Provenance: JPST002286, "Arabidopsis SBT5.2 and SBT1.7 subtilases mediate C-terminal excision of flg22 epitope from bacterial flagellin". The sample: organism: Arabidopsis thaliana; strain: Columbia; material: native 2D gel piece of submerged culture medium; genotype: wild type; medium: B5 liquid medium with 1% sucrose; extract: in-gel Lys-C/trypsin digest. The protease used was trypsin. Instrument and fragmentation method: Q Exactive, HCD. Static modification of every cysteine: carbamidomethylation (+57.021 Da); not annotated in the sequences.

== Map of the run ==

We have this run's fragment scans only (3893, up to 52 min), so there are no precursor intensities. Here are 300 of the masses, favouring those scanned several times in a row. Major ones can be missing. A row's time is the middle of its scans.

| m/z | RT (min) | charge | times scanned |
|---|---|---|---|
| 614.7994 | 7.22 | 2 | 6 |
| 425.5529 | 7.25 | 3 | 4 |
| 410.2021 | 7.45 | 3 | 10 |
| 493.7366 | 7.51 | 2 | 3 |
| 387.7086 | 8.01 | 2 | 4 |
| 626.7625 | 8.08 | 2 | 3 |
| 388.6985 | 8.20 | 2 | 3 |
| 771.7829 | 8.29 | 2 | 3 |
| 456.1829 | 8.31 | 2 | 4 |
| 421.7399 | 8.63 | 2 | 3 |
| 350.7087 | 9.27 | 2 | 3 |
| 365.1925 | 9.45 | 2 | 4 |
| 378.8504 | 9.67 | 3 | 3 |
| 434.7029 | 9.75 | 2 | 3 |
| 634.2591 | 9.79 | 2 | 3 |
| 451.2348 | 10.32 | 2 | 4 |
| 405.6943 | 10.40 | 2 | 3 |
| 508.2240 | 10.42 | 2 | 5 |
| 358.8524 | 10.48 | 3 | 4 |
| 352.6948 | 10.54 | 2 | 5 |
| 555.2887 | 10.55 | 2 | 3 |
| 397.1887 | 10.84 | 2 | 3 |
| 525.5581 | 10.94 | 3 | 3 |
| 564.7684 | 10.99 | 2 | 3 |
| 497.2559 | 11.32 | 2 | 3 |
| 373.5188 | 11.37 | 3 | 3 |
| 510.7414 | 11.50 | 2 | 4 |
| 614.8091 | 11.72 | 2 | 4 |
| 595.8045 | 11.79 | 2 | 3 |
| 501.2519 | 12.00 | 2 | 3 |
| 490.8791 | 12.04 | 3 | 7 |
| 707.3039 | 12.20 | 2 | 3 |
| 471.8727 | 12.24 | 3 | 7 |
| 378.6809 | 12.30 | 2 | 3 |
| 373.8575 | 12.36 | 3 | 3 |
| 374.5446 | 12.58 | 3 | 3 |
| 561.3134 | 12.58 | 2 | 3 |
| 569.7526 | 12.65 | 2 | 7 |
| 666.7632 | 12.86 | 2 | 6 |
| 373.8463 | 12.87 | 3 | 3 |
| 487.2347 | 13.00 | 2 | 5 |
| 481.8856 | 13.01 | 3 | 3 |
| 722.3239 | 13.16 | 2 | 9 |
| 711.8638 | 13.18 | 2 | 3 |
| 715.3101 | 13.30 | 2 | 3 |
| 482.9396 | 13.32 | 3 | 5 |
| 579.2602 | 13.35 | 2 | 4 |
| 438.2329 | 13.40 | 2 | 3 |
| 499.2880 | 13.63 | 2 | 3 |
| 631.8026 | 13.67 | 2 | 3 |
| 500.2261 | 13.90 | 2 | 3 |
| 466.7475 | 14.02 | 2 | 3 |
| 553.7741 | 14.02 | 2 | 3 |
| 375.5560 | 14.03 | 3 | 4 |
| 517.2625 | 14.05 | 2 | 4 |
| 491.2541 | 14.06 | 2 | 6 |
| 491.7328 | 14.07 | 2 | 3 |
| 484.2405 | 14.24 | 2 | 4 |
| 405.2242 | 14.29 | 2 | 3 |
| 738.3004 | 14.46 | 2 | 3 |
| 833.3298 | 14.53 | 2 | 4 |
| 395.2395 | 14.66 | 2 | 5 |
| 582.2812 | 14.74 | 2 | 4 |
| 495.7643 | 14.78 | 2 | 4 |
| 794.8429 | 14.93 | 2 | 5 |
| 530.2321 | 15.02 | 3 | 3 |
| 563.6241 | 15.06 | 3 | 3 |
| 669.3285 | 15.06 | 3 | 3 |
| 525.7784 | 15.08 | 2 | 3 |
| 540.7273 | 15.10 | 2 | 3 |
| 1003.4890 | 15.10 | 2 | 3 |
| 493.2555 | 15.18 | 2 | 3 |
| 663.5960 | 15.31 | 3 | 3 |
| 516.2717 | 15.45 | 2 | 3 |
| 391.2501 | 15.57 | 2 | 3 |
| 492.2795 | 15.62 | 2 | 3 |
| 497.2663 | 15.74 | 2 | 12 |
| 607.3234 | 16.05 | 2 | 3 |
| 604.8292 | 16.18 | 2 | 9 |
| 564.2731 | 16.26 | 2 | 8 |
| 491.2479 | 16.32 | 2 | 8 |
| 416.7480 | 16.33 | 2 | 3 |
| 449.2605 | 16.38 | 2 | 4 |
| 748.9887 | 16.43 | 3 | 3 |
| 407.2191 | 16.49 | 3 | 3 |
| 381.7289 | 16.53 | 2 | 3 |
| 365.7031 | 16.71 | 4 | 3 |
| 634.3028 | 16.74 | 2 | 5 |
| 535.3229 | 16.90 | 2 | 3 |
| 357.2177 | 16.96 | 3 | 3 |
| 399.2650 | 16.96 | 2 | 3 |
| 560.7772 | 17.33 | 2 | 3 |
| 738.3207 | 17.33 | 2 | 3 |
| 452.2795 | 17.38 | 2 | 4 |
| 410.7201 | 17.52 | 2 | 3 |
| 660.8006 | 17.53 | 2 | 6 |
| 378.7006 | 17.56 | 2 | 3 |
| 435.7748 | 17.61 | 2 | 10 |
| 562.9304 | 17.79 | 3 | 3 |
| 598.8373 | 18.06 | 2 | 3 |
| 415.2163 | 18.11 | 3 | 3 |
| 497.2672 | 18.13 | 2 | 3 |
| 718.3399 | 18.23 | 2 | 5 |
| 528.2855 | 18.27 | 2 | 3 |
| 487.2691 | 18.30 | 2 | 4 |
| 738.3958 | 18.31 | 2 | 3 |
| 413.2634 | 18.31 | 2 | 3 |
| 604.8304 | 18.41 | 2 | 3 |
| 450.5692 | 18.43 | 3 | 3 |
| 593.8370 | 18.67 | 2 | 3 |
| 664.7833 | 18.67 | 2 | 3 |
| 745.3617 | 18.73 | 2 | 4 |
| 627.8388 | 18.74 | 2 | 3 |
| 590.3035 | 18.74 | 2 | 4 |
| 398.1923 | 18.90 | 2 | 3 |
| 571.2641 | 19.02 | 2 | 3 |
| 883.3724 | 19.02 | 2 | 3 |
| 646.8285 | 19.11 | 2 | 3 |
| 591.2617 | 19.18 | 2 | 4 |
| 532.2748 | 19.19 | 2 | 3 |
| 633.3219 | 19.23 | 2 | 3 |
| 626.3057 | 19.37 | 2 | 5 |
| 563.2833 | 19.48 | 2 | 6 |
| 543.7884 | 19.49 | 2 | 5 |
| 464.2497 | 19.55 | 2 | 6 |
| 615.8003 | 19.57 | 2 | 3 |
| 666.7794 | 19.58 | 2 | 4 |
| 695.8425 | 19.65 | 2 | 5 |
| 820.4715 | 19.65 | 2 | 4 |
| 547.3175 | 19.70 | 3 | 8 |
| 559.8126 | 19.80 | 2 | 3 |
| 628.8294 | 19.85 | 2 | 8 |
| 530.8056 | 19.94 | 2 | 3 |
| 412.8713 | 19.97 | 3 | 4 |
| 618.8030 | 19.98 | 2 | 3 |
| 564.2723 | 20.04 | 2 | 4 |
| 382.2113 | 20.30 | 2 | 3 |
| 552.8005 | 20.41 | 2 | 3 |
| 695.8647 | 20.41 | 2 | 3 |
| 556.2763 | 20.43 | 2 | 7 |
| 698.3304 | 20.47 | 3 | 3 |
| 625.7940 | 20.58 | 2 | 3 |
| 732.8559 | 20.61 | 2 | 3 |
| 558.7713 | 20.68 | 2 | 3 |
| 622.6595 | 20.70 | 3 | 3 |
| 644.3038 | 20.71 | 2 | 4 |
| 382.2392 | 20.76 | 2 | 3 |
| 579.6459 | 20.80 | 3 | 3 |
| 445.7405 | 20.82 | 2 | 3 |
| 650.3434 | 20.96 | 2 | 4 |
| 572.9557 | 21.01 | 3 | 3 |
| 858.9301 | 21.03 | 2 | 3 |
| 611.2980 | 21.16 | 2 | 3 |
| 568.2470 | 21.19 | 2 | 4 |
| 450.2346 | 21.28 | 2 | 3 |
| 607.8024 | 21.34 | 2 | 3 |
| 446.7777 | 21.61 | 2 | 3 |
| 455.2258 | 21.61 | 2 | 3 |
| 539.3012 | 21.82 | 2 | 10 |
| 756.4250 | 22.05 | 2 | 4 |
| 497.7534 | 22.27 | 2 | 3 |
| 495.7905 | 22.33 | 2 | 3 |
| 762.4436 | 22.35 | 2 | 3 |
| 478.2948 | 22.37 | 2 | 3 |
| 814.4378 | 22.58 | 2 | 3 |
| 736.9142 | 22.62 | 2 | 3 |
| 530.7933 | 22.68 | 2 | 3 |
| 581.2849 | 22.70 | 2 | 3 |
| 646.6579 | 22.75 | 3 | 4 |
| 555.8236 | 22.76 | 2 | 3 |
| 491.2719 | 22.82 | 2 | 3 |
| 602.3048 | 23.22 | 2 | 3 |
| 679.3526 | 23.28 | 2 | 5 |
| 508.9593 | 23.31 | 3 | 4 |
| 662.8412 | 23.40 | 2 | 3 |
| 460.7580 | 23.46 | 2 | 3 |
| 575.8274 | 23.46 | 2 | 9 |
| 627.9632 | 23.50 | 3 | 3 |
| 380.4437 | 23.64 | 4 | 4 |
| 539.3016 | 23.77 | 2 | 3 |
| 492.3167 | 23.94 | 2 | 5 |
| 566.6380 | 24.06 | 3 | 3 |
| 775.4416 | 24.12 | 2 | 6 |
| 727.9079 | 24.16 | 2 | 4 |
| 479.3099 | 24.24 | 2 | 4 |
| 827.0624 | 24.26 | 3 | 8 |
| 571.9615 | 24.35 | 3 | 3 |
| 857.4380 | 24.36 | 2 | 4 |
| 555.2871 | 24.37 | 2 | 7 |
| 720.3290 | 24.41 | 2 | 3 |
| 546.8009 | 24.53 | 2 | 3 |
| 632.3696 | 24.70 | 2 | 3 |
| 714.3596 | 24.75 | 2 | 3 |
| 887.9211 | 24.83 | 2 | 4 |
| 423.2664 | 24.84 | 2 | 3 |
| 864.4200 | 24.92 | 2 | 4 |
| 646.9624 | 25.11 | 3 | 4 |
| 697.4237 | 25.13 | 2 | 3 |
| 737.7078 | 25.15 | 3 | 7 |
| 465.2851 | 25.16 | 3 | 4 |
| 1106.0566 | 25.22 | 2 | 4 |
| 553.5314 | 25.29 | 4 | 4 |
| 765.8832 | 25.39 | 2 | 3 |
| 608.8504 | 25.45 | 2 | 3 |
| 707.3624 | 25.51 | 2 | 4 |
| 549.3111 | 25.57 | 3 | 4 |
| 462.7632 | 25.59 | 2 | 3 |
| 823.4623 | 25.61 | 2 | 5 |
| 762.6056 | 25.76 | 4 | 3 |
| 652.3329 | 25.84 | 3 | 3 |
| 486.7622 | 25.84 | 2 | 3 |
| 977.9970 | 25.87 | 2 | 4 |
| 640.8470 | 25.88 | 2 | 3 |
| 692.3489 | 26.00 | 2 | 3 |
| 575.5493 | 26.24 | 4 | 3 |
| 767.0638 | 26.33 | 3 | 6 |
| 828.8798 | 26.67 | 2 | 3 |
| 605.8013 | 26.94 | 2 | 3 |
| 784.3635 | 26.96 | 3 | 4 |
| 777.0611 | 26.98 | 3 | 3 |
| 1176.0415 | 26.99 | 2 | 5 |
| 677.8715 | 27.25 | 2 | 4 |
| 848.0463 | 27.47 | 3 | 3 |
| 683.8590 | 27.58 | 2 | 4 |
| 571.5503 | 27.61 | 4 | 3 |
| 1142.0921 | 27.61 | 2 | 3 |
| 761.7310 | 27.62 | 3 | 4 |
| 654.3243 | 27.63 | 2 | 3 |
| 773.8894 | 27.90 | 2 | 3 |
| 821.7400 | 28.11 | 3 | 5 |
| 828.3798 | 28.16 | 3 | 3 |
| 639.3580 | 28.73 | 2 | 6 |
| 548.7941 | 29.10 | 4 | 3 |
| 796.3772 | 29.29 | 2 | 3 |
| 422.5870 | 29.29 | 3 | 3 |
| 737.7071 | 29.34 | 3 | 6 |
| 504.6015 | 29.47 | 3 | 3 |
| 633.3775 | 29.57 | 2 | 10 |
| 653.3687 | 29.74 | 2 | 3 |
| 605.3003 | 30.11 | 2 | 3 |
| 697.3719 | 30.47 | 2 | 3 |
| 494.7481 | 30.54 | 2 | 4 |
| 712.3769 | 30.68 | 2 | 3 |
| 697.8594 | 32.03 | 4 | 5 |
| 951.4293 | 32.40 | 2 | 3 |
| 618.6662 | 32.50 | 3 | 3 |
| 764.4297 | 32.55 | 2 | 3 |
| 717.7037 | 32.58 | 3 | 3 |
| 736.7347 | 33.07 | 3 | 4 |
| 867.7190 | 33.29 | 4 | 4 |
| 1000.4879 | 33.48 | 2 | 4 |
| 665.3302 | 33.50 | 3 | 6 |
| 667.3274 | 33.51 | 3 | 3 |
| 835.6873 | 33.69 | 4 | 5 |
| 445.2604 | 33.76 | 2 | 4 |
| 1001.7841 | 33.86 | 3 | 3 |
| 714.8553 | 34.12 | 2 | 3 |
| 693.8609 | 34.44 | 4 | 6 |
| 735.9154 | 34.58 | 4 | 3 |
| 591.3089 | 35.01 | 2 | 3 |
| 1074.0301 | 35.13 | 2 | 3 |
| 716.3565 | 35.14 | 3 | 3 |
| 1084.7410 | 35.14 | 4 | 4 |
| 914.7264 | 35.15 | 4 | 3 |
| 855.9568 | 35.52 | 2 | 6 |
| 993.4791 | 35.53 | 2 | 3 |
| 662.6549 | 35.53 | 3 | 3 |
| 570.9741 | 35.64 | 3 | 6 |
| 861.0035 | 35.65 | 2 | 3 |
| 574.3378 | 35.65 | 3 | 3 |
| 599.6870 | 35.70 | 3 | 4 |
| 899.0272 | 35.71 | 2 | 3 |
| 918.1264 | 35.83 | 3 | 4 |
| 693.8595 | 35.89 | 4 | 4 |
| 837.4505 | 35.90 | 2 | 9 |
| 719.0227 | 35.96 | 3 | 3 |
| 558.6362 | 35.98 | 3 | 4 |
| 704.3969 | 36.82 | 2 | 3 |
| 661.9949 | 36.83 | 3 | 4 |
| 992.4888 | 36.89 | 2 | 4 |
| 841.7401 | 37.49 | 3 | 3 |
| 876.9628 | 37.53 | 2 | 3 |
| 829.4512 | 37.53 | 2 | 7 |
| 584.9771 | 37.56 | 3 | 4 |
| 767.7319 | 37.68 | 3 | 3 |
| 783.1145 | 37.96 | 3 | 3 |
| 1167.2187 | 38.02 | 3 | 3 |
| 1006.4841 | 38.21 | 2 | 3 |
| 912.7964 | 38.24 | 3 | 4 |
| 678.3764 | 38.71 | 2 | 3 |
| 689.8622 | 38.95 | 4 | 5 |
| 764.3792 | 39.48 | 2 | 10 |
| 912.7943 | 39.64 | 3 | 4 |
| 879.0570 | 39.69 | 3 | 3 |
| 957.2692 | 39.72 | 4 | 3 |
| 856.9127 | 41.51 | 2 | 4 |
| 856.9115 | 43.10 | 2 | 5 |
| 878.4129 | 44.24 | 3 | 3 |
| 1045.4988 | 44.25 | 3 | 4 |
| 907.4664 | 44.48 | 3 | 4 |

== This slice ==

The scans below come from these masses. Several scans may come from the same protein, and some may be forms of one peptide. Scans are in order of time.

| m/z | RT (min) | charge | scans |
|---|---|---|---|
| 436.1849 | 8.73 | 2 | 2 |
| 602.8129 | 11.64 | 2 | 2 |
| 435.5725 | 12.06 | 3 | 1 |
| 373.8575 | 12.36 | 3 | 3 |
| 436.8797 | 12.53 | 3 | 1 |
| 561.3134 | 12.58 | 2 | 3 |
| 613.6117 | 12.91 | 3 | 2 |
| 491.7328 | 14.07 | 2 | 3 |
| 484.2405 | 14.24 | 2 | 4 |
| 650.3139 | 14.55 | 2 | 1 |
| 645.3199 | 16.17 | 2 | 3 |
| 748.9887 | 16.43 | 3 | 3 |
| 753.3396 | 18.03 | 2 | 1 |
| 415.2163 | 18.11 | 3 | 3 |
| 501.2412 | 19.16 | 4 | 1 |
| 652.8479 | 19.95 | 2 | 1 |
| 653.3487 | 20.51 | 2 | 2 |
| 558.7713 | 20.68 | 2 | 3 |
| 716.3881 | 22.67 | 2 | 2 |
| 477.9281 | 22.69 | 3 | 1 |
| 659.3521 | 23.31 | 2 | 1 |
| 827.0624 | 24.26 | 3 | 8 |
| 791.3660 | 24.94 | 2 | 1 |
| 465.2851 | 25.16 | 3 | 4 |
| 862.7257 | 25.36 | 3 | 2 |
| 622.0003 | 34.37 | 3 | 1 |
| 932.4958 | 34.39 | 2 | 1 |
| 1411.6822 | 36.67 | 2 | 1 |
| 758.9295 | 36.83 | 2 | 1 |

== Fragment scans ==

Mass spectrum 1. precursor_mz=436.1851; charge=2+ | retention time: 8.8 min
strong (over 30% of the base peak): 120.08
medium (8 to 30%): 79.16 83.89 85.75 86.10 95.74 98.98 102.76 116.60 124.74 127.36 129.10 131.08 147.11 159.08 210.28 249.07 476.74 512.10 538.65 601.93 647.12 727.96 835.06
Peak annotations: 147.11 [y1 +K]; 159.08 [b2 +AS]; 129.10 [y1-18]; 131.08 [a2]; 120.08 [immonium F]
Candidate: ASGSCDFK, 90%
Protein: Glucan endo-1,3-beta-glucosidase 3 (At2g01630, Q9ZU91, Arabidopsis thaliana) (or a close relative)

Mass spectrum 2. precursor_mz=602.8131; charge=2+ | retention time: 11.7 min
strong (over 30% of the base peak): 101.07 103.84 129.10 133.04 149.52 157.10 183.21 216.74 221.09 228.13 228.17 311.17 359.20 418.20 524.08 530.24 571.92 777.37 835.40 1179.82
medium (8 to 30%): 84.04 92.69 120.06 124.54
Peak annotations: 359.20 [y3 +PSR]; 777.37 [y7]; 157.10 [b2 +GV]; 228.13 [b3 +A]; 311.17 [b4-18]; 129.10 [a2]
Candidate: GVATVTTTDPSR, 90%
Protein: Glucan endo-1,3-beta-glucosidase 3 (At2g01630, Q9ZU91, Arabidopsis thaliana)

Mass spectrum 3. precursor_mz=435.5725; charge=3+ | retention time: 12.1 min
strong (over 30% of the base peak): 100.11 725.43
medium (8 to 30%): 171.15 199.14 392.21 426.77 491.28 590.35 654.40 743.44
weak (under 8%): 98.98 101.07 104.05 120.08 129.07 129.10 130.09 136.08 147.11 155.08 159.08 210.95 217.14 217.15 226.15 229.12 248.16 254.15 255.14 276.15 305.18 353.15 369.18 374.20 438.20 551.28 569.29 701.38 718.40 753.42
Peak annotations: 147.11 [y1 +K]; 248.16 [y2 +T]; 305.18 [y3 +G]; 392.21 [y4 +S]; 491.28 [y5 +V]; 590.35 [y6 +V]; 718.40 [y7 +Q]; 199.14 [b2 +VV]; 129.10 [y1-18]; 130.09 [y1-17]; 374.20 [y4-18]; 701.38 [y7-17]; 569.29 [b6-18]; 171.15 [a2]; 101.07 [immonium Q]
Candidate: VVEGTTQVVSGTK, 99%
Protein: Cysteine proteinase inhibitor 4 (CYS4, Q84WT8, Arabidopsis thaliana)

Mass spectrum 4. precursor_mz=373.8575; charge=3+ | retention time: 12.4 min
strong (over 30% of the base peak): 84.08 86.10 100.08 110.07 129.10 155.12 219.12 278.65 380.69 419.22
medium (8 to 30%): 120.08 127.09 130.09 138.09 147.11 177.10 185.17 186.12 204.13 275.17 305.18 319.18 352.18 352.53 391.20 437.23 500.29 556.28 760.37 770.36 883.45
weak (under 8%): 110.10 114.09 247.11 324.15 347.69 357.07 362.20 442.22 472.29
Peak annotations: 147.11 [y1 +K]; 204.13 [y2 +G]; 275.17 [y3 +A]; 138.09 [y3^2+]; 362.20 [y4 +S]; 419.22 [y5 +G]; 556.28 [y6 +H]; 278.65 [y6^2+]; 352.18 [y7^2+ +F]; 760.37 [y8 +G]; 380.69 [y8^2+]; 437.23 [y9^2+ +I]; 247.11 [b2 +M[+15.9949]V]; 129.10 [y1-18]; 130.09 [y1-17]; 186.12 [y2-18]; 500.29 [b5-64]; 219.12 [a2]; 352.53 [precursor-64^3+]; 84.08 [immonium K-17]; 86.10 [immonium L/I]; 110.07 [immonium H]; 120.08 [immonium F]
Candidate: M[+15.9949]VIGFHGSAGK, 99%
Protein: Jacalin-related lectin 10 (JAL10, Q8GWI7, Arabidopsis thaliana)

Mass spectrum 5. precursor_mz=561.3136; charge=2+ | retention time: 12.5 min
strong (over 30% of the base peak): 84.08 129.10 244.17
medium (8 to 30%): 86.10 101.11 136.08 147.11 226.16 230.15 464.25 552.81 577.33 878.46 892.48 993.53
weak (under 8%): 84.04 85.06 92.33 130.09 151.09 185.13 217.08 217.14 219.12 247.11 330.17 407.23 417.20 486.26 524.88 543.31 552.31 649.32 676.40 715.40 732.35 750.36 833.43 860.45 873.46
Peak annotations: 147.11 [y1 +K]; 244.17 [y2 +P]; 407.23 [y3 +Y]; 464.25 [y4 +G]; 577.33 [y5 +I]; 676.40 [y6 +V]; 892.48 [y8 +SE]; 993.53 [y9 +T]; 230.15 [b2 +KT]; 715.40 [b7]; 878.46 [b8 +Y]; 129.10 [y1-18]; 130.09 [y1-17]; 226.16 [y2-18]; 860.45 [b8-18]; 101.11 [a1]; 552.31 [precursor-18^2+]; 552.81 [precursor-17^2+]; 217.08 [int. SE]; 417.20 [int. TSEV]; 84.04 [immonium E-18]; 84.08 [immonium K-17]; 86.10 [immonium L/I]; 136.08 [immonium Y]
Candidate: KTSEVIGYPK, 99%
Protein: Jacalin-related lectin 10 (JAL10, Q8GWI7, Arabidopsis thaliana) (or a close relative)

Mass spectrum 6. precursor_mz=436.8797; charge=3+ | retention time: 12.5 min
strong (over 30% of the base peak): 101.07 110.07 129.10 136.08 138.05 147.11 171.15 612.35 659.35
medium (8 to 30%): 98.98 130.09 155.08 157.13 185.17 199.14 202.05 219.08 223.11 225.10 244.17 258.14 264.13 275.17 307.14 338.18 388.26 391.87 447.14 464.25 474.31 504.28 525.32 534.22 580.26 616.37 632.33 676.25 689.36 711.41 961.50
Peak annotations: 147.11 [y1 +K]; 275.17 [y2 +Q]; 388.26 [y3 +L]; 525.32 [y4 +H]; 612.35 [y5 +S]; 711.41 [y6 +V]; 961.50 [y8 +SY]; 219.08 [b2 +AM[+15.9949]]; 129.10 [y1-18]; 130.09 [y1-17]; 258.14 [y2-17]; 155.08 [b2-64]; 534.22 [b5-64]; 338.18 [int. SHL]; 101.07 [immonium Q]; 110.07 [immonium H]; 136.08 [immonium Y]
Candidate: AM[+15.9949]ESYVSHLQK, 99%
Protein: Uncharacterized GPI-anchored protein At1g61900 (At1g61900, Q8GUI4, Arabidopsis thaliana)

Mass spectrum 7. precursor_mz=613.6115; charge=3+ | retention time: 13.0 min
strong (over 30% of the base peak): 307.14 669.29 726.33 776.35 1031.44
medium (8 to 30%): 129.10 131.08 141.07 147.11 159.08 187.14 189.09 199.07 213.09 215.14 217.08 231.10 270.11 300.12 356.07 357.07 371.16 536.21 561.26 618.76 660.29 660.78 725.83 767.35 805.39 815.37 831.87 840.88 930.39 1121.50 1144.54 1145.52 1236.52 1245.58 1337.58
Peak annotations: 147.11 [y1 +K]; 307.14 [y2 +C]; 536.21 [y4 +ND]; 805.39 [y6 +RI]; 1121.50 [y9 +NSD]; 561.26 [y9^2+]; 1236.52 [y10 +D]; 618.76 [y10^2+]; 1337.58 [y11 +T]; 669.29 [y11^2+]; 725.83 [y12^2+ +L]; 776.35 [y13^2+ +T]; 840.88 [y14^2+ +E]; 159.08 [b2 +AS]; 129.10 [y1-18]; 660.29 [y11-18^2+]; 660.78 [y11-17^2+]; 767.35 [y13-18^2+]; 831.87 [y14-18^2+]; 141.07 [b2-18]; 270.11 [b3-18]; 371.16 [b4-18]; 131.08 [a2]; 187.14 [int. TL-28]; 189.09 [int. SE-28]; 199.07 [int. SE-18]; 213.09 [int. ET-18]; 215.14 [int. TL]; 217.08 [int. SE]; 231.10 [int. ET]; 726.33 [y12^2+ isotope]
Candidate: ASETLTDNSDRINDCK, 99%
Protein: Uncharacterized GPI-anchored protein At1g61900 (At1g61900, Q8GUI4, Arabidopsis thaliana)

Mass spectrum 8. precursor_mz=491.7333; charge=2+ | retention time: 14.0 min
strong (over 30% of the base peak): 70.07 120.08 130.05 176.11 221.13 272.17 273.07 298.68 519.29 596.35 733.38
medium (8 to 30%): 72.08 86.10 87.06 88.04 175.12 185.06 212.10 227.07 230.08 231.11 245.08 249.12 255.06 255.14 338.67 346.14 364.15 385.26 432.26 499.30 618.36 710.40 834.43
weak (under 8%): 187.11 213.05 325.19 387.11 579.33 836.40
Peak annotations: none made
Candidate: no reliable match
Part of the spectrum fits: FTDVSGTVR (2+), giving 175.12 [y1]; 249.12 [b2]; 364.15 [b3]; 432.26 [y4]; 519.29 [y5]; 618.36 [y6]; 733.38 [y7]; 834.43 [y8]

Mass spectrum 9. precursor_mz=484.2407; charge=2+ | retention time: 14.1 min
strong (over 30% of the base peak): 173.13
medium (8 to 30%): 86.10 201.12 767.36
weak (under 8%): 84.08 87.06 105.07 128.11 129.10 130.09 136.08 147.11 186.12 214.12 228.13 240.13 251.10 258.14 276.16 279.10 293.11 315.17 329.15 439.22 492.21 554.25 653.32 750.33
Peak annotations: 147.11 [y1 +K]; 276.16 [y2 +E]; 439.22 [y3 +Y]; 554.25 [y4 +D]; 653.32 [y5 +V]; 767.36 [y6 +N]; 201.12 [b2 +SI]; 315.17 [b3 +N]; 129.10 [y1-18]; 130.09 [y1-17]; 258.14 [y2-18]; 750.33 [y6-17]; 173.13 [a2]; 186.12 [int. NV-28]; 214.12 [int. NV]; 228.13 [int. IN]; 251.10 [int. DY-28]; 279.10 [int. DY]; 293.11 [int. YE]; 329.15 [int. NVD]; 492.21 [int. NVDY]; 84.08 [immonium K-17]; 86.10 [immonium L/I]; 87.06 [immonium N]; 136.08 [immonium Y]
Candidate: SINVDYEK, 99%
Protein: Jacalin-related lectin 10 (JAL10, Q8GWI7, Arabidopsis thaliana)

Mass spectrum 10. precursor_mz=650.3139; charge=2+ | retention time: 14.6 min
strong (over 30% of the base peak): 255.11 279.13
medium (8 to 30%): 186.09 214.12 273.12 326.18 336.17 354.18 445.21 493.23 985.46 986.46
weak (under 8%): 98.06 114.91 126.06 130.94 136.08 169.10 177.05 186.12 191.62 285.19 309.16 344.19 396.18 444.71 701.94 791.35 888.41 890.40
Peak annotations: none made
Candidate: unknown

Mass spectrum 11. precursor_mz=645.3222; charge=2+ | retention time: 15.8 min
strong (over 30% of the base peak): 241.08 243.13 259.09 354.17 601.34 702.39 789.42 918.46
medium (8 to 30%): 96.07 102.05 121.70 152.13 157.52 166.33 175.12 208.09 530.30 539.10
Peak annotations: 175.12 [y1 +R]; 530.30 [y4 +QNL]; 601.34 [y5 +A]; 702.39 [y6 +T]; 789.42 [y7 +S]; 918.46 [y8 +E]; 259.09 [b2 +EE]; 241.08 [b2-18]; 354.17 [b3-18]; 102.05 [a1]; 243.13 [int. EL]
Candidate: EELESTAQNLR, 99%
Protein: Monolignol oxidoreductase AtBBE-like 15 (MEE23, O64743, Arabidopsis thaliana)

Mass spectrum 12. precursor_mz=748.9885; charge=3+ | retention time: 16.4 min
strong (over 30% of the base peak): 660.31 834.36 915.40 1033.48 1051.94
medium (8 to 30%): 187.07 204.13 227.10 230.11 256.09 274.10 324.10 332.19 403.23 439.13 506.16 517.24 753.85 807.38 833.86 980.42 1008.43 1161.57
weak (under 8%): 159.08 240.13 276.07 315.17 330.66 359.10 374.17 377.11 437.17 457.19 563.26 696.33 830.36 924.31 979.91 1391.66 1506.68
Peak annotations: 204.13 [y2 +GK]; 332.19 [y3 +Q]; 403.23 [y4 +A]; 563.26 [y5 +C]; 660.31 [y6 +P]; 330.66 [y6^2+]; 807.38 [y7 +F]; 1033.48 [y9 +PE]; 517.24 [y9^2+]; 1161.57 [y10 +K]; 1391.66 [y12 +TE]; 696.33 [y12^2+]; 1506.68 [y13 +D]; 753.85 [y13^2+]; 833.86 [y14^2+ +C]; 915.40 [y15^2+ +Y]; 979.91 [y16^2+ +E]; 1008.43 [y17^2+ +G]; 1051.94 [y18^2+ +S]; 230.11 [b3 +AAS]; 315.17 [y3-17]; 159.08 [int. AS]; 187.07 [int. GE]; 227.10 [int. PE]; 256.09 [int. SGE-18]; 274.10 [int. SGE]; 276.07 [int. CD]; 324.10 [int. YC]; 359.10 [int. CDT-18]; 374.17 [int. PEF]; 377.11 [int. CDT]; 437.17 [int. SGEY]; 439.13 [int. YCD]; 457.19 [int. PCAQ]; 506.16 [int. CDTE]; 834.36 [y14^2+ isotope]; 980.42 [y16^2+ isotope]
Candidate: AASGEYCDTEKPEFPCAQGK, 99%
Protein: Endochitinase CHI (CHI, O24603, Arabidopsis thaliana)

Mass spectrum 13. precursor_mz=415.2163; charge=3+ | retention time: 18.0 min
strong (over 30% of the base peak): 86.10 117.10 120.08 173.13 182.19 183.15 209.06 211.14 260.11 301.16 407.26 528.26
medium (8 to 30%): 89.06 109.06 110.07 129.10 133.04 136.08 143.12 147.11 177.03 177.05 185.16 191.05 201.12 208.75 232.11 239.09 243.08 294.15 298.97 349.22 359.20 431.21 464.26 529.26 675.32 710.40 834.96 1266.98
Peak annotations: 147.11 [y1 +K]; 294.15 [y2 +M[+15.9949]]; 431.21 [y3 +H]; 528.26 [y4 +P]; 675.32 [y5 +F]; 260.11 [b2 +VC]; 129.10 [y1-18]; 232.11 [a2]; 86.10 [immonium L/I]; 110.07 [immonium H]; 120.08 [immonium F]; 133.04 [immonium C(cam)]
Candidate: VCPLVFPHM[+15.9949]K, 99%
Protein: Uncharacterized GPI-anchored protein At1g61900 (At1g61900, Q8GUI4, Arabidopsis thaliana)

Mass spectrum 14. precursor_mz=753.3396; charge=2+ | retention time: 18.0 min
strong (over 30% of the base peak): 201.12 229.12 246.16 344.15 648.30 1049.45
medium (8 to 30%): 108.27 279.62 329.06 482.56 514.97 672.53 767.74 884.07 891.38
Peak annotations: 246.16 [y2 +AR]; 648.30 [y6]; 891.38 [y8 +NE]; 1049.45 [y10 +GT]; 229.12 [b2 +DL]; 344.15 [b3 +D]; 201.12 [a2]
Candidate: DLDLGTNEGETDAR, 90%
Protein: Monolignol oxidoreductase AtBBE-like 15 (MEE23, O64743, Arabidopsis thaliana)

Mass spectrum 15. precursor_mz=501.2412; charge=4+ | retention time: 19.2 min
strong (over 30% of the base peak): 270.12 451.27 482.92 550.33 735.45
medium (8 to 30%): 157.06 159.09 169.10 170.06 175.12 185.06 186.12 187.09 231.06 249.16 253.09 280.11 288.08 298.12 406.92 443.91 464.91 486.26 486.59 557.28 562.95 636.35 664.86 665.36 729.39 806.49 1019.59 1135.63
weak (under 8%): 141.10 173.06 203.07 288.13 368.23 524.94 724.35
Peak annotations: 175.12 [y1 +R]; 451.27 [y3 +YI]; 550.33 [y4 +V]; 665.36 [y11^2+]; 443.91 [y11^3+]; 729.39 [y13^2+ +GA]; 486.59 [y13^3+]; 524.94 [y14^3+ +D]; 298.12 [b2-17]; 159.09 [immonium W]
Candidate: QWDDGADHDNVAKVYIR, 90%
Protein: Jacalin-related lectin 10 (JAL10, Q8GWI7, Arabidopsis thaliana)

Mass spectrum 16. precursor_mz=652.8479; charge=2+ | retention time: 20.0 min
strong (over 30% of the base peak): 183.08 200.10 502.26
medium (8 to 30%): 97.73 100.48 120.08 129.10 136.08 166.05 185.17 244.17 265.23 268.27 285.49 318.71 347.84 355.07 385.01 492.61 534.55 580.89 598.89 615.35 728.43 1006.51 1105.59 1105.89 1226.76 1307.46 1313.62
Peak annotations: 244.17 [y2 +PK]; 502.26 [y5 +GSN]; 615.35 [y6 +L]; 728.43 [y7 +I]; 1006.51 [y9 +DY]; 1105.59 [y10 +V]; 200.10 [b2 +AQ]; 129.10 [y1-18]; 183.08 [b2-17]; 136.08 [immonium Y]
Candidate: AQVDYILGSNPK, 99%
Protein: Endoglucanase 15 (At2g44570, O80497, Arabidopsis thaliana)

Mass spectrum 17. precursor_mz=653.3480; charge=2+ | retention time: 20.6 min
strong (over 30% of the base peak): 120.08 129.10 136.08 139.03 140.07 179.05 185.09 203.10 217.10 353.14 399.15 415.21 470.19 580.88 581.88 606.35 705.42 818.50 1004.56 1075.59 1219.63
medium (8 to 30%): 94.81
Peak annotations: 606.35 [y6]; 705.42 [y7 +V]; 818.50 [y8 +L]; 1004.56 [y10 +DA]; 1075.59 [y11 +A]; 129.10 [y1-18]; 399.15 [b4-18]; 470.19 [b5-18]; 203.10 [a2]
Candidate: ETADALVTTGLSK, 90%
Protein: Alpha-galactosidase 1 (AGAL1, Q9FT97, Arabidopsis thaliana)

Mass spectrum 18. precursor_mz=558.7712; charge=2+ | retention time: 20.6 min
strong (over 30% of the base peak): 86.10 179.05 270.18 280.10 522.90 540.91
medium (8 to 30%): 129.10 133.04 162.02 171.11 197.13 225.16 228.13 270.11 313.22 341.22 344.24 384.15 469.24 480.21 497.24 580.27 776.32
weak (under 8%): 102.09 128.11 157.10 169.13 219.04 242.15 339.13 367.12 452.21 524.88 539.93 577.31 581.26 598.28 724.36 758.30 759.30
Peak annotations: 179.05 [y1 +C]; 280.10 [y2 +T]; 776.32 [y7]; 171.11 [b2 +LG]; 270.18 [b3 +V]; 341.22 [b4 +A]; 724.36 [b8]; 759.30 [y7-17]; 313.22 [a4]; 129.10 [int. GV-28]; 157.10 [int. GV]; 228.13 [int. NL]; 270.11 [int. PGD]; 384.15 [int. PGDN]; 497.24 [int. PGDNL]; 598.28 [int. PGDNLT]; 86.10 [immonium L/I]; 133.04 [immonium C(cam)]
Candidate: LGVAPGDNLTC, 99%
Protein: Endochitinase CHI (CHI, O24603, Arabidopsis thaliana)

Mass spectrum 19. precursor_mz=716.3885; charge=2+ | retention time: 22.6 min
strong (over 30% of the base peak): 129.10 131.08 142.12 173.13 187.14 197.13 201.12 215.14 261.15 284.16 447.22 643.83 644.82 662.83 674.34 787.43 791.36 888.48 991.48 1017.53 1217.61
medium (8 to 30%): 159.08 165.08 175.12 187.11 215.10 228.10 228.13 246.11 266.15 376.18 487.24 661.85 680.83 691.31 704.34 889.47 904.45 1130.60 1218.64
Peak annotations: 261.15 [y2 +NK]; 376.18 [y3 +D]; 447.22 [y4 +A]; 674.34 [y6 +NL]; 787.43 [y7 +I]; 888.48 [y8 +T]; 1017.53 [y9 +E]; 1130.60 [y10 +L]; 215.14 [b2 +LT]; 129.10 [y1-18]; 197.13 [b2-18]; 284.16 [b3-18]; 187.14 [a2]
Candidate: LTSLETINLADNK, 99%
Protein: Receptor-like kinase TMK3 (TMK3, Q9SIT1, Arabidopsis thaliana)

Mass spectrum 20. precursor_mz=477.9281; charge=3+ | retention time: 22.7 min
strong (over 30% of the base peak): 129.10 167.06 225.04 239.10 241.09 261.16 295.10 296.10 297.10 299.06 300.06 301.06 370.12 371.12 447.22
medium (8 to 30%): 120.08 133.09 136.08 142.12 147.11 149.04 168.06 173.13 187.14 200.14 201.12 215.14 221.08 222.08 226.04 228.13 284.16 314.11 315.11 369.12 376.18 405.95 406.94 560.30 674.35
The same neutral mass as scan 19, in a different charge state and at about the same time. Shared peaks include that scan's b2, y2, y3, y4 and y6.
Peak annotations: 147.11 [y1 +K]; 261.16 [y2 +N]; 376.18 [y3 +D]; 447.22 [y4 +A]; 560.30 [y5 +L]; 674.35 [y6 +N]; 215.14 [b2 +LT]; 129.10 [y1-18]; 284.16 [b3-18]; 187.14 [a2]
Candidate: LTSLETINLADNK, 99%
Protein: Receptor-like kinase TMK3 (TMK3, Q9SIT1, Arabidopsis thaliana)

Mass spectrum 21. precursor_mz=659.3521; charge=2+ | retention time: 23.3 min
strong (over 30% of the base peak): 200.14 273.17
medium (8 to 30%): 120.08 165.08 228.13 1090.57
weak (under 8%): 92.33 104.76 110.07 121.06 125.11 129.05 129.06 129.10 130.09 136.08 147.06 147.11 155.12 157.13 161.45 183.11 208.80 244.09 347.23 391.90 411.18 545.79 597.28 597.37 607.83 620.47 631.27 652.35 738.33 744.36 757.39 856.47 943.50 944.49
Peak annotations: 147.11 [y1 +K]; 347.23 [y3 +SL]; 597.37 [y5 +HI]; 856.47 [y7 +VC]; 943.50 [y8 +S]; 1090.57 [y9 +F]; 545.79 [y9^2+]; 228.13 [b2 +NI]; 129.10 [y1-18]; 130.09 [y1-17]; 200.14 [a2]; 411.18 [int. CHI]; 110.07 [immonium H]; 120.08 [immonium F]
Candidate: NIFSVCHISLK, 99%
Protein: Uncharacterized GPI-anchored protein At1g61900 (At1g61900, Q8GUI4, Arabidopsis thaliana)

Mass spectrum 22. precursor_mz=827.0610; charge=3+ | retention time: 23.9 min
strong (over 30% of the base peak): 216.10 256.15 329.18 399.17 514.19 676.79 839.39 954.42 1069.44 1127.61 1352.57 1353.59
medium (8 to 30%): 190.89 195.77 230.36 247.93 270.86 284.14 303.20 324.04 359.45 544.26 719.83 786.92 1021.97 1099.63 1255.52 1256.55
Peak annotations: 303.20 [y3 +GVK]; 839.39 [y8]; 954.42 [y9 +D]; 1069.44 [y10 +D]; 1255.52 [y11 +W]; 1352.57 [y12 +P]; 676.79 [y12^2+]; 1127.61 [b12]; 216.10 [int. SQ]; 256.15 [int. PW-28]; 284.14 [int. PW]; 329.18 [int. SQL]; 399.17 [int. PWD]; 514.19 [int. PWDD]
Candidate: KSQLVGGLTGGEPWDDGSNYDGVK, 90%
Protein: Jacalin-related lectin 10 (JAL10, Q8GWI7, Arabidopsis thaliana)

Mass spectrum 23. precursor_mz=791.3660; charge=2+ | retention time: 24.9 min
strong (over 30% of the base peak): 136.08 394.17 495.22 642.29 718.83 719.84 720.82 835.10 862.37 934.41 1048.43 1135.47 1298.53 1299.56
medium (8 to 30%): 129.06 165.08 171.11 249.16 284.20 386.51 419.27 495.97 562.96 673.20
Peak annotations: 394.17 [y3 +CSK]; 495.22 [y4 +T]; 642.29 [y5 +F]; 862.37 [y7 +GY]; 1048.43 [y9 +DA]; 1135.47 [y10 +S]; 1298.53 [y11 +Y]; 171.11 [b2 +LG]; 284.20 [b3 +I]; 136.08 [immonium Y]
Candidate: LGIYSDAGYFTCSK, 99%
Protein: Alpha-galactosidase 1 (AGAL1, Q9FT97, Arabidopsis thaliana)

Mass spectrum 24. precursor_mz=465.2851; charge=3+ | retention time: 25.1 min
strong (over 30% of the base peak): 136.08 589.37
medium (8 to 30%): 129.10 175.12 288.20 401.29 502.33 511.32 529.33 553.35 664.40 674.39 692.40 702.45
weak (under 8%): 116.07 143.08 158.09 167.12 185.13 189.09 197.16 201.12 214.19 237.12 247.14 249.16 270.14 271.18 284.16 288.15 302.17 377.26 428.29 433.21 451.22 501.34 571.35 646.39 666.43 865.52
Peak annotations: 175.12 [y1 +R]; 288.20 [y2 +I]; 401.29 [y3 +L]; 502.33 [y4 +T]; 589.37 [y5 +S]; 702.45 [y6 +I]; 865.52 [y7 +Y]; 428.29 [b4]; 529.33 [b5 +T]; 692.40 [b6 +Y]; 158.09 [y1-17]; 271.18 [y2-17]; 571.35 [y5-18]; 511.32 [b5-18]; 674.39 [b6-18]; 214.19 [a2]; 501.34 [a5]; 664.40 [a6]; 189.09 [int. ST]; 201.12 [int. IS]; 270.14 [int. SVT-18]; 284.16 [int. IST-18]; 288.15 [int. SVT]; 302.17 [int. IST]; 451.22 [int. SVTY]; 136.08 [immonium Y]
Candidate: KISVTYISTLIR, 99%
Protein: Jacalin-related lectin 10 (JAL10, Q8GWI7, Arabidopsis thaliana)

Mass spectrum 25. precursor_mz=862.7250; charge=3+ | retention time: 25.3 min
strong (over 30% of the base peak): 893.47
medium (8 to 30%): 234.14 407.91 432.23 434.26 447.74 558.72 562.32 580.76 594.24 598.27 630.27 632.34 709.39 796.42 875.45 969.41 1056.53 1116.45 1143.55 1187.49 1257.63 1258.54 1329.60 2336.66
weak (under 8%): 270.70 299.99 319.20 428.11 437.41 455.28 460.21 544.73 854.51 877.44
Peak annotations: 234.14 [y2 +SK]; 434.26 [y4 +SI]; 562.32 [y6 +GA]; 709.39 [y7 +F]; 796.42 [y8 +S]; 893.47 [y9 +P]; 1056.53 [y10 +Y]; 1143.55 [y11 +S]; 1257.63 [y12 +N]; 969.41 [b8]; 1116.45 [b9 +M[+15.9949]]; 558.72 [b9^2+]; 1187.49 [b10 +A]; 594.24 [b10^2+]; 1258.54 [b11 +A]; 875.45 [y9-18]
Candidate: GFYTHDTFM[+15.9949]AAANSYPSFGASISK, 99%
Protein: Endochitinase CHI (CHI, O24603, Arabidopsis thaliana)

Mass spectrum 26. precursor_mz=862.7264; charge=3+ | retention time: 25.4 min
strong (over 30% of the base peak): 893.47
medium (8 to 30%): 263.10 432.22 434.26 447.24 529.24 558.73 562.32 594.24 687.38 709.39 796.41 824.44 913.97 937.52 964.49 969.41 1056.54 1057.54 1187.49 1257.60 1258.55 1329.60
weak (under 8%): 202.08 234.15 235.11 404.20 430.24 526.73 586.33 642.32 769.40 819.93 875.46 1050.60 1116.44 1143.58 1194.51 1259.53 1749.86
The same precursor as scan 25 and at about the same time. Shared peaks include that scan's y2, y4, y6, y7, y8, y9, y10 and y11.
Peak annotations: 234.15 [y2 +SK]; 434.26 [y4 +SI]; 562.32 [y6 +GA]; 709.39 [y7 +F]; 796.41 [y8 +S]; 893.47 [y9 +P]; 447.24 [y9^2+]; 1056.54 [y10 +Y]; 1143.58 [y11 +S]; 1257.60 [y12 +N]; 969.41 [b8]; 1116.44 [b9 +M[+15.9949]]; 558.73 [b9^2+]; 1187.49 [b10 +A]; 594.24 [b10^2+]; 875.46 [y9-18]; 202.08 [int. NS]; 235.11 [int. SF]; 1057.54 [y10 isotope]
Candidate: GFYTHDTFM[+15.9949]AAANSYPSFGASISK, 99%
Protein: Endochitinase CHI (CHI, O24603, Arabidopsis thaliana)

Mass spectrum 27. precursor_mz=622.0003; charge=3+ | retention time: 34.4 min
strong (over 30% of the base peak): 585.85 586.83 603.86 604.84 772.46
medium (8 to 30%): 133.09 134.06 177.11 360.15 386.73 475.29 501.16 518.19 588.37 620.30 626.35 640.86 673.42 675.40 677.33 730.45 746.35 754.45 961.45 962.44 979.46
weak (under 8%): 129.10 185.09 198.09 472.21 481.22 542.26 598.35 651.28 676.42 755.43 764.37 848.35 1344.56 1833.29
Peak annotations: 475.29 [y4]; 588.37 [y5 +L]; 675.40 [y6 +S]; 772.46 [y7 +P]; 386.73 [y7^2+]; 620.30 [b5]; 677.33 [b6 +G]; 764.37 [b7 +S]; 979.46 [b9 +QS]; 129.10 [y1-18]; 754.45 [y7-18]; 755.43 [y7-17]; 746.35 [b7-18]; 961.45 [b9-18]; 962.44 [b9-17]; 185.09 [int. PS]; 360.15 [int. PDF]; 626.35 [int. PSLTNL]; 651.28 [int. PDFFGS]
Candidate: IPDFFGSQSLPSLTNLK, 99%
Protein: Receptor-like kinase TMK3 (TMK3, Q9SIT1, Arabidopsis thaliana)

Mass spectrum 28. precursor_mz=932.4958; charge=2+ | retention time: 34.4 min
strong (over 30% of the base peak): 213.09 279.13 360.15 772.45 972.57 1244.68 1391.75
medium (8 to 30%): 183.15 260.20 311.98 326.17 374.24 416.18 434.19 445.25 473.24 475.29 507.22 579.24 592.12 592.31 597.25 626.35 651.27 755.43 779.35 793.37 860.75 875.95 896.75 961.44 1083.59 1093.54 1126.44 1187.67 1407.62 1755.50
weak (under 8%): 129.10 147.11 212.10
Peak annotations: 147.11 [y1 +K]; 260.20 [y2 +L]; 374.24 [y3 +N]; 475.29 [y4 +T]; 772.45 [y7 +PSL]; 972.57 [y9 +SL]; 1187.67 [y11 +SQ]; 1244.68 [y12 +G]; 1391.75 [y13 +F]; 875.95 [y16^2+ +PDF]; 326.17 [b3 +IPD]; 473.24 [b4 +F]; 129.10 [y1-18]; 755.43 [y7-17]; 1083.59 [y10-17]; 961.44 [b9-18]; 183.15 [a2]; 445.25 [a4]; 213.09 [int. PD]; 360.15 [int. PDF]; 507.22 [int. PDFF]; 626.35 [int. PSLTNL]
Candidate: IPDFFGSQSLPSLTNLK, 99%
Protein: Receptor-like kinase TMK3 (TMK3, Q9SIT1, Arabidopsis thaliana)

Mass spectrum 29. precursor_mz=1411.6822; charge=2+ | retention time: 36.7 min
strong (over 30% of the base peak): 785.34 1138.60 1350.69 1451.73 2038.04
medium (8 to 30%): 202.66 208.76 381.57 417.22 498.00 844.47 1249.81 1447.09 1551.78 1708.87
Peak annotations: 417.22 [y3 +NQR]; 844.47 [y7]; 1138.60 [y9 +FF]; 1350.69 [y11 +PD]; 1451.73 [y12 +T]; 1708.87 [y15 +GTV]; 2038.04 [y18 +SLE]; 785.34 [b10]
Candidate: SSGGGGDPAVSLEGTVTPDFFNSILNQR, 90%
Protein: Endochitinase CHI (CHI, O24603, Arabidopsis thaliana)

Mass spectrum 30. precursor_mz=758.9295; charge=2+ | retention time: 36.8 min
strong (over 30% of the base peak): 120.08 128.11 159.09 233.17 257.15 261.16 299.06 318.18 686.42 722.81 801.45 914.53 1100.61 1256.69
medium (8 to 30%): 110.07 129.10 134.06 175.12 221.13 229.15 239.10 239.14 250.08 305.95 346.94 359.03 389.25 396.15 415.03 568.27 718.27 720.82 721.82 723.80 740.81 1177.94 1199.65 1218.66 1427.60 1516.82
Peak annotations: 175.12 [y1 +R]; 686.42 [y6]; 801.45 [y7 +D]; 914.53 [y8 +L]; 1100.61 [y9 +W]; 261.16 [b2 +IF]; 318.18 [b3 +G]; 233.17 [a2]; 120.08 [immonium F]; 159.09 [immonium W]
Candidate: IFGVWLDGVEILR, 99%
Protein: hypothetical protein (AT9943_LOCUS11069, A0A7G2EQ97, Arabidopsis thaliana)

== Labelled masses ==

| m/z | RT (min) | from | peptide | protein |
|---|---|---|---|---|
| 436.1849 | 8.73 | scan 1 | ASGSCDFK | At2g01630 (or a close relative) |
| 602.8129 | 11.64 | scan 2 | GVATVTTTDPSR | At2g01630 |
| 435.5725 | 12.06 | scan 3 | VVEGTTQVVSGTK | CYS4 |
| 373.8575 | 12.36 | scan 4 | M[+15.9949]VIGFHGSAGK | JAL10 |
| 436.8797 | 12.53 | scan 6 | AM[+15.9949]ESYVSHLQK | At1g61900 |
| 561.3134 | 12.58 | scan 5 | KTSEVIGYPK | JAL10 (or a close relative) |
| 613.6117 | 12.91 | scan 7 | ASETLTDNSDRINDCK | At1g61900 |
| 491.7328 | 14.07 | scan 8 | unlabelled | - |
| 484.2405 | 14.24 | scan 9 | SINVDYEK | JAL10 |
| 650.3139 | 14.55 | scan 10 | unlabelled | - |
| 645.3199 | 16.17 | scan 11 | EELESTAQNLR | MEE23 |
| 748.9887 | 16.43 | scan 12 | AASGEYCDTEKPEFPCAQGK | CHI |
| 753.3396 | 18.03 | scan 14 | DLDLGTNEGETDAR | MEE23 |
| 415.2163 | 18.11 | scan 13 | VCPLVFPHM[+15.9949]K | At1g61900 |
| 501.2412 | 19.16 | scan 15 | QWDDGADHDNVAKVYIR | JAL10 |
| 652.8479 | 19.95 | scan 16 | AQVDYILGSNPK | At2g44570 |
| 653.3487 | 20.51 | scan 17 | ETADALVTTGLSK | AGAL1 |
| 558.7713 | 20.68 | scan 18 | LGVAPGDNLTC | CHI |
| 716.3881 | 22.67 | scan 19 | LTSLETINLADNK | TMK3 |
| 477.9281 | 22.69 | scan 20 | LTSLETINLADNK | TMK3 |
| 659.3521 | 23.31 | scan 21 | NIFSVCHISLK | At1g61900 |
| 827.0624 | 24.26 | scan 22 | KSQLVGGLTGGEPWDDGSNYDGVK | JAL10 |
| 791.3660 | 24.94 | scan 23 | LGIYSDAGYFTCSK | AGAL1 |
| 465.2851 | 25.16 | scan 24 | KISVTYISTLIR | JAL10 |
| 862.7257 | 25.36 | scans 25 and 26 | GFYTHDTFM[+15.9949]AAANSYPSFGASISK | CHI |
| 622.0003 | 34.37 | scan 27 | IPDFFGSQSLPSLTNLK | TMK3 |
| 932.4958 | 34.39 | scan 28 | IPDFFGSQSLPSLTNLK | TMK3 |
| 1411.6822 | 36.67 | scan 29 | SSGGGGDPAVSLEGTVTPDFFNSILNQR | CHI |
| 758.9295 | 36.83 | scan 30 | IFGVWLDGVEILR | hypothetical protein (A0A7G2EQ97) |

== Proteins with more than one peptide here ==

- Scans 1 and 2: 2 peptides of Glucan endo-1,3-beta-glucosidase 3 (At2g01630, Q9ZU91, Arabidopsis thaliana). These scans cover residues 420-439 of its 501 residues. 1 of the peptides could also come from a close relative.
- Scans 4, 5, 9, 15, 22 and 24: 6 peptides of Jacalin-related lectin 10 (JAL10, Q8GWI7, Arabidopsis thaliana). These scans cover residues 36-52, 121-130, 144-154 and 170-213 of its 315 residues. 1 of the peptides could also come from a close relative.
- Scans 6, 7, 13 and 21: 4 peptides of Uncharacterized GPI-anchored protein At1g61900 (At1g61900, Q8GUI4, Arabidopsis thaliana). These scans cover residues 215-230, 261-270, 289-299 and 327-337 of its 433 residues.
- Scans 11 and 14: 2 peptides of Monolignol oxidoreductase AtBBE-like 15 (MEE23, O64743, Arabidopsis thaliana). These scans cover residues 63-73 and 481-494 of its 532 residues.
- Scans 12, 18, 25, 26 and 29: 4 peptides of Endochitinase CHI (CHI, O24603, Arabidopsis thaliana). These scans cover residues 66-93, 100-123, 152-171 and 267-277 of its 277 residues.
- Scans 17 and 23: 2 peptides of Alpha-galactosidase 1 (AGAL1, Q9FT97, Arabidopsis thaliana). These scans cover residues 75-87 and 135-148 of its 410 residues.
- Scans 19, 20, 27 and 28: 2 peptides of Receptor-like kinase TMK3 (TMK3, Q9SIT1, Arabidopsis thaliana). These scans cover residues 177-193 and 387-399 of its 943 residues.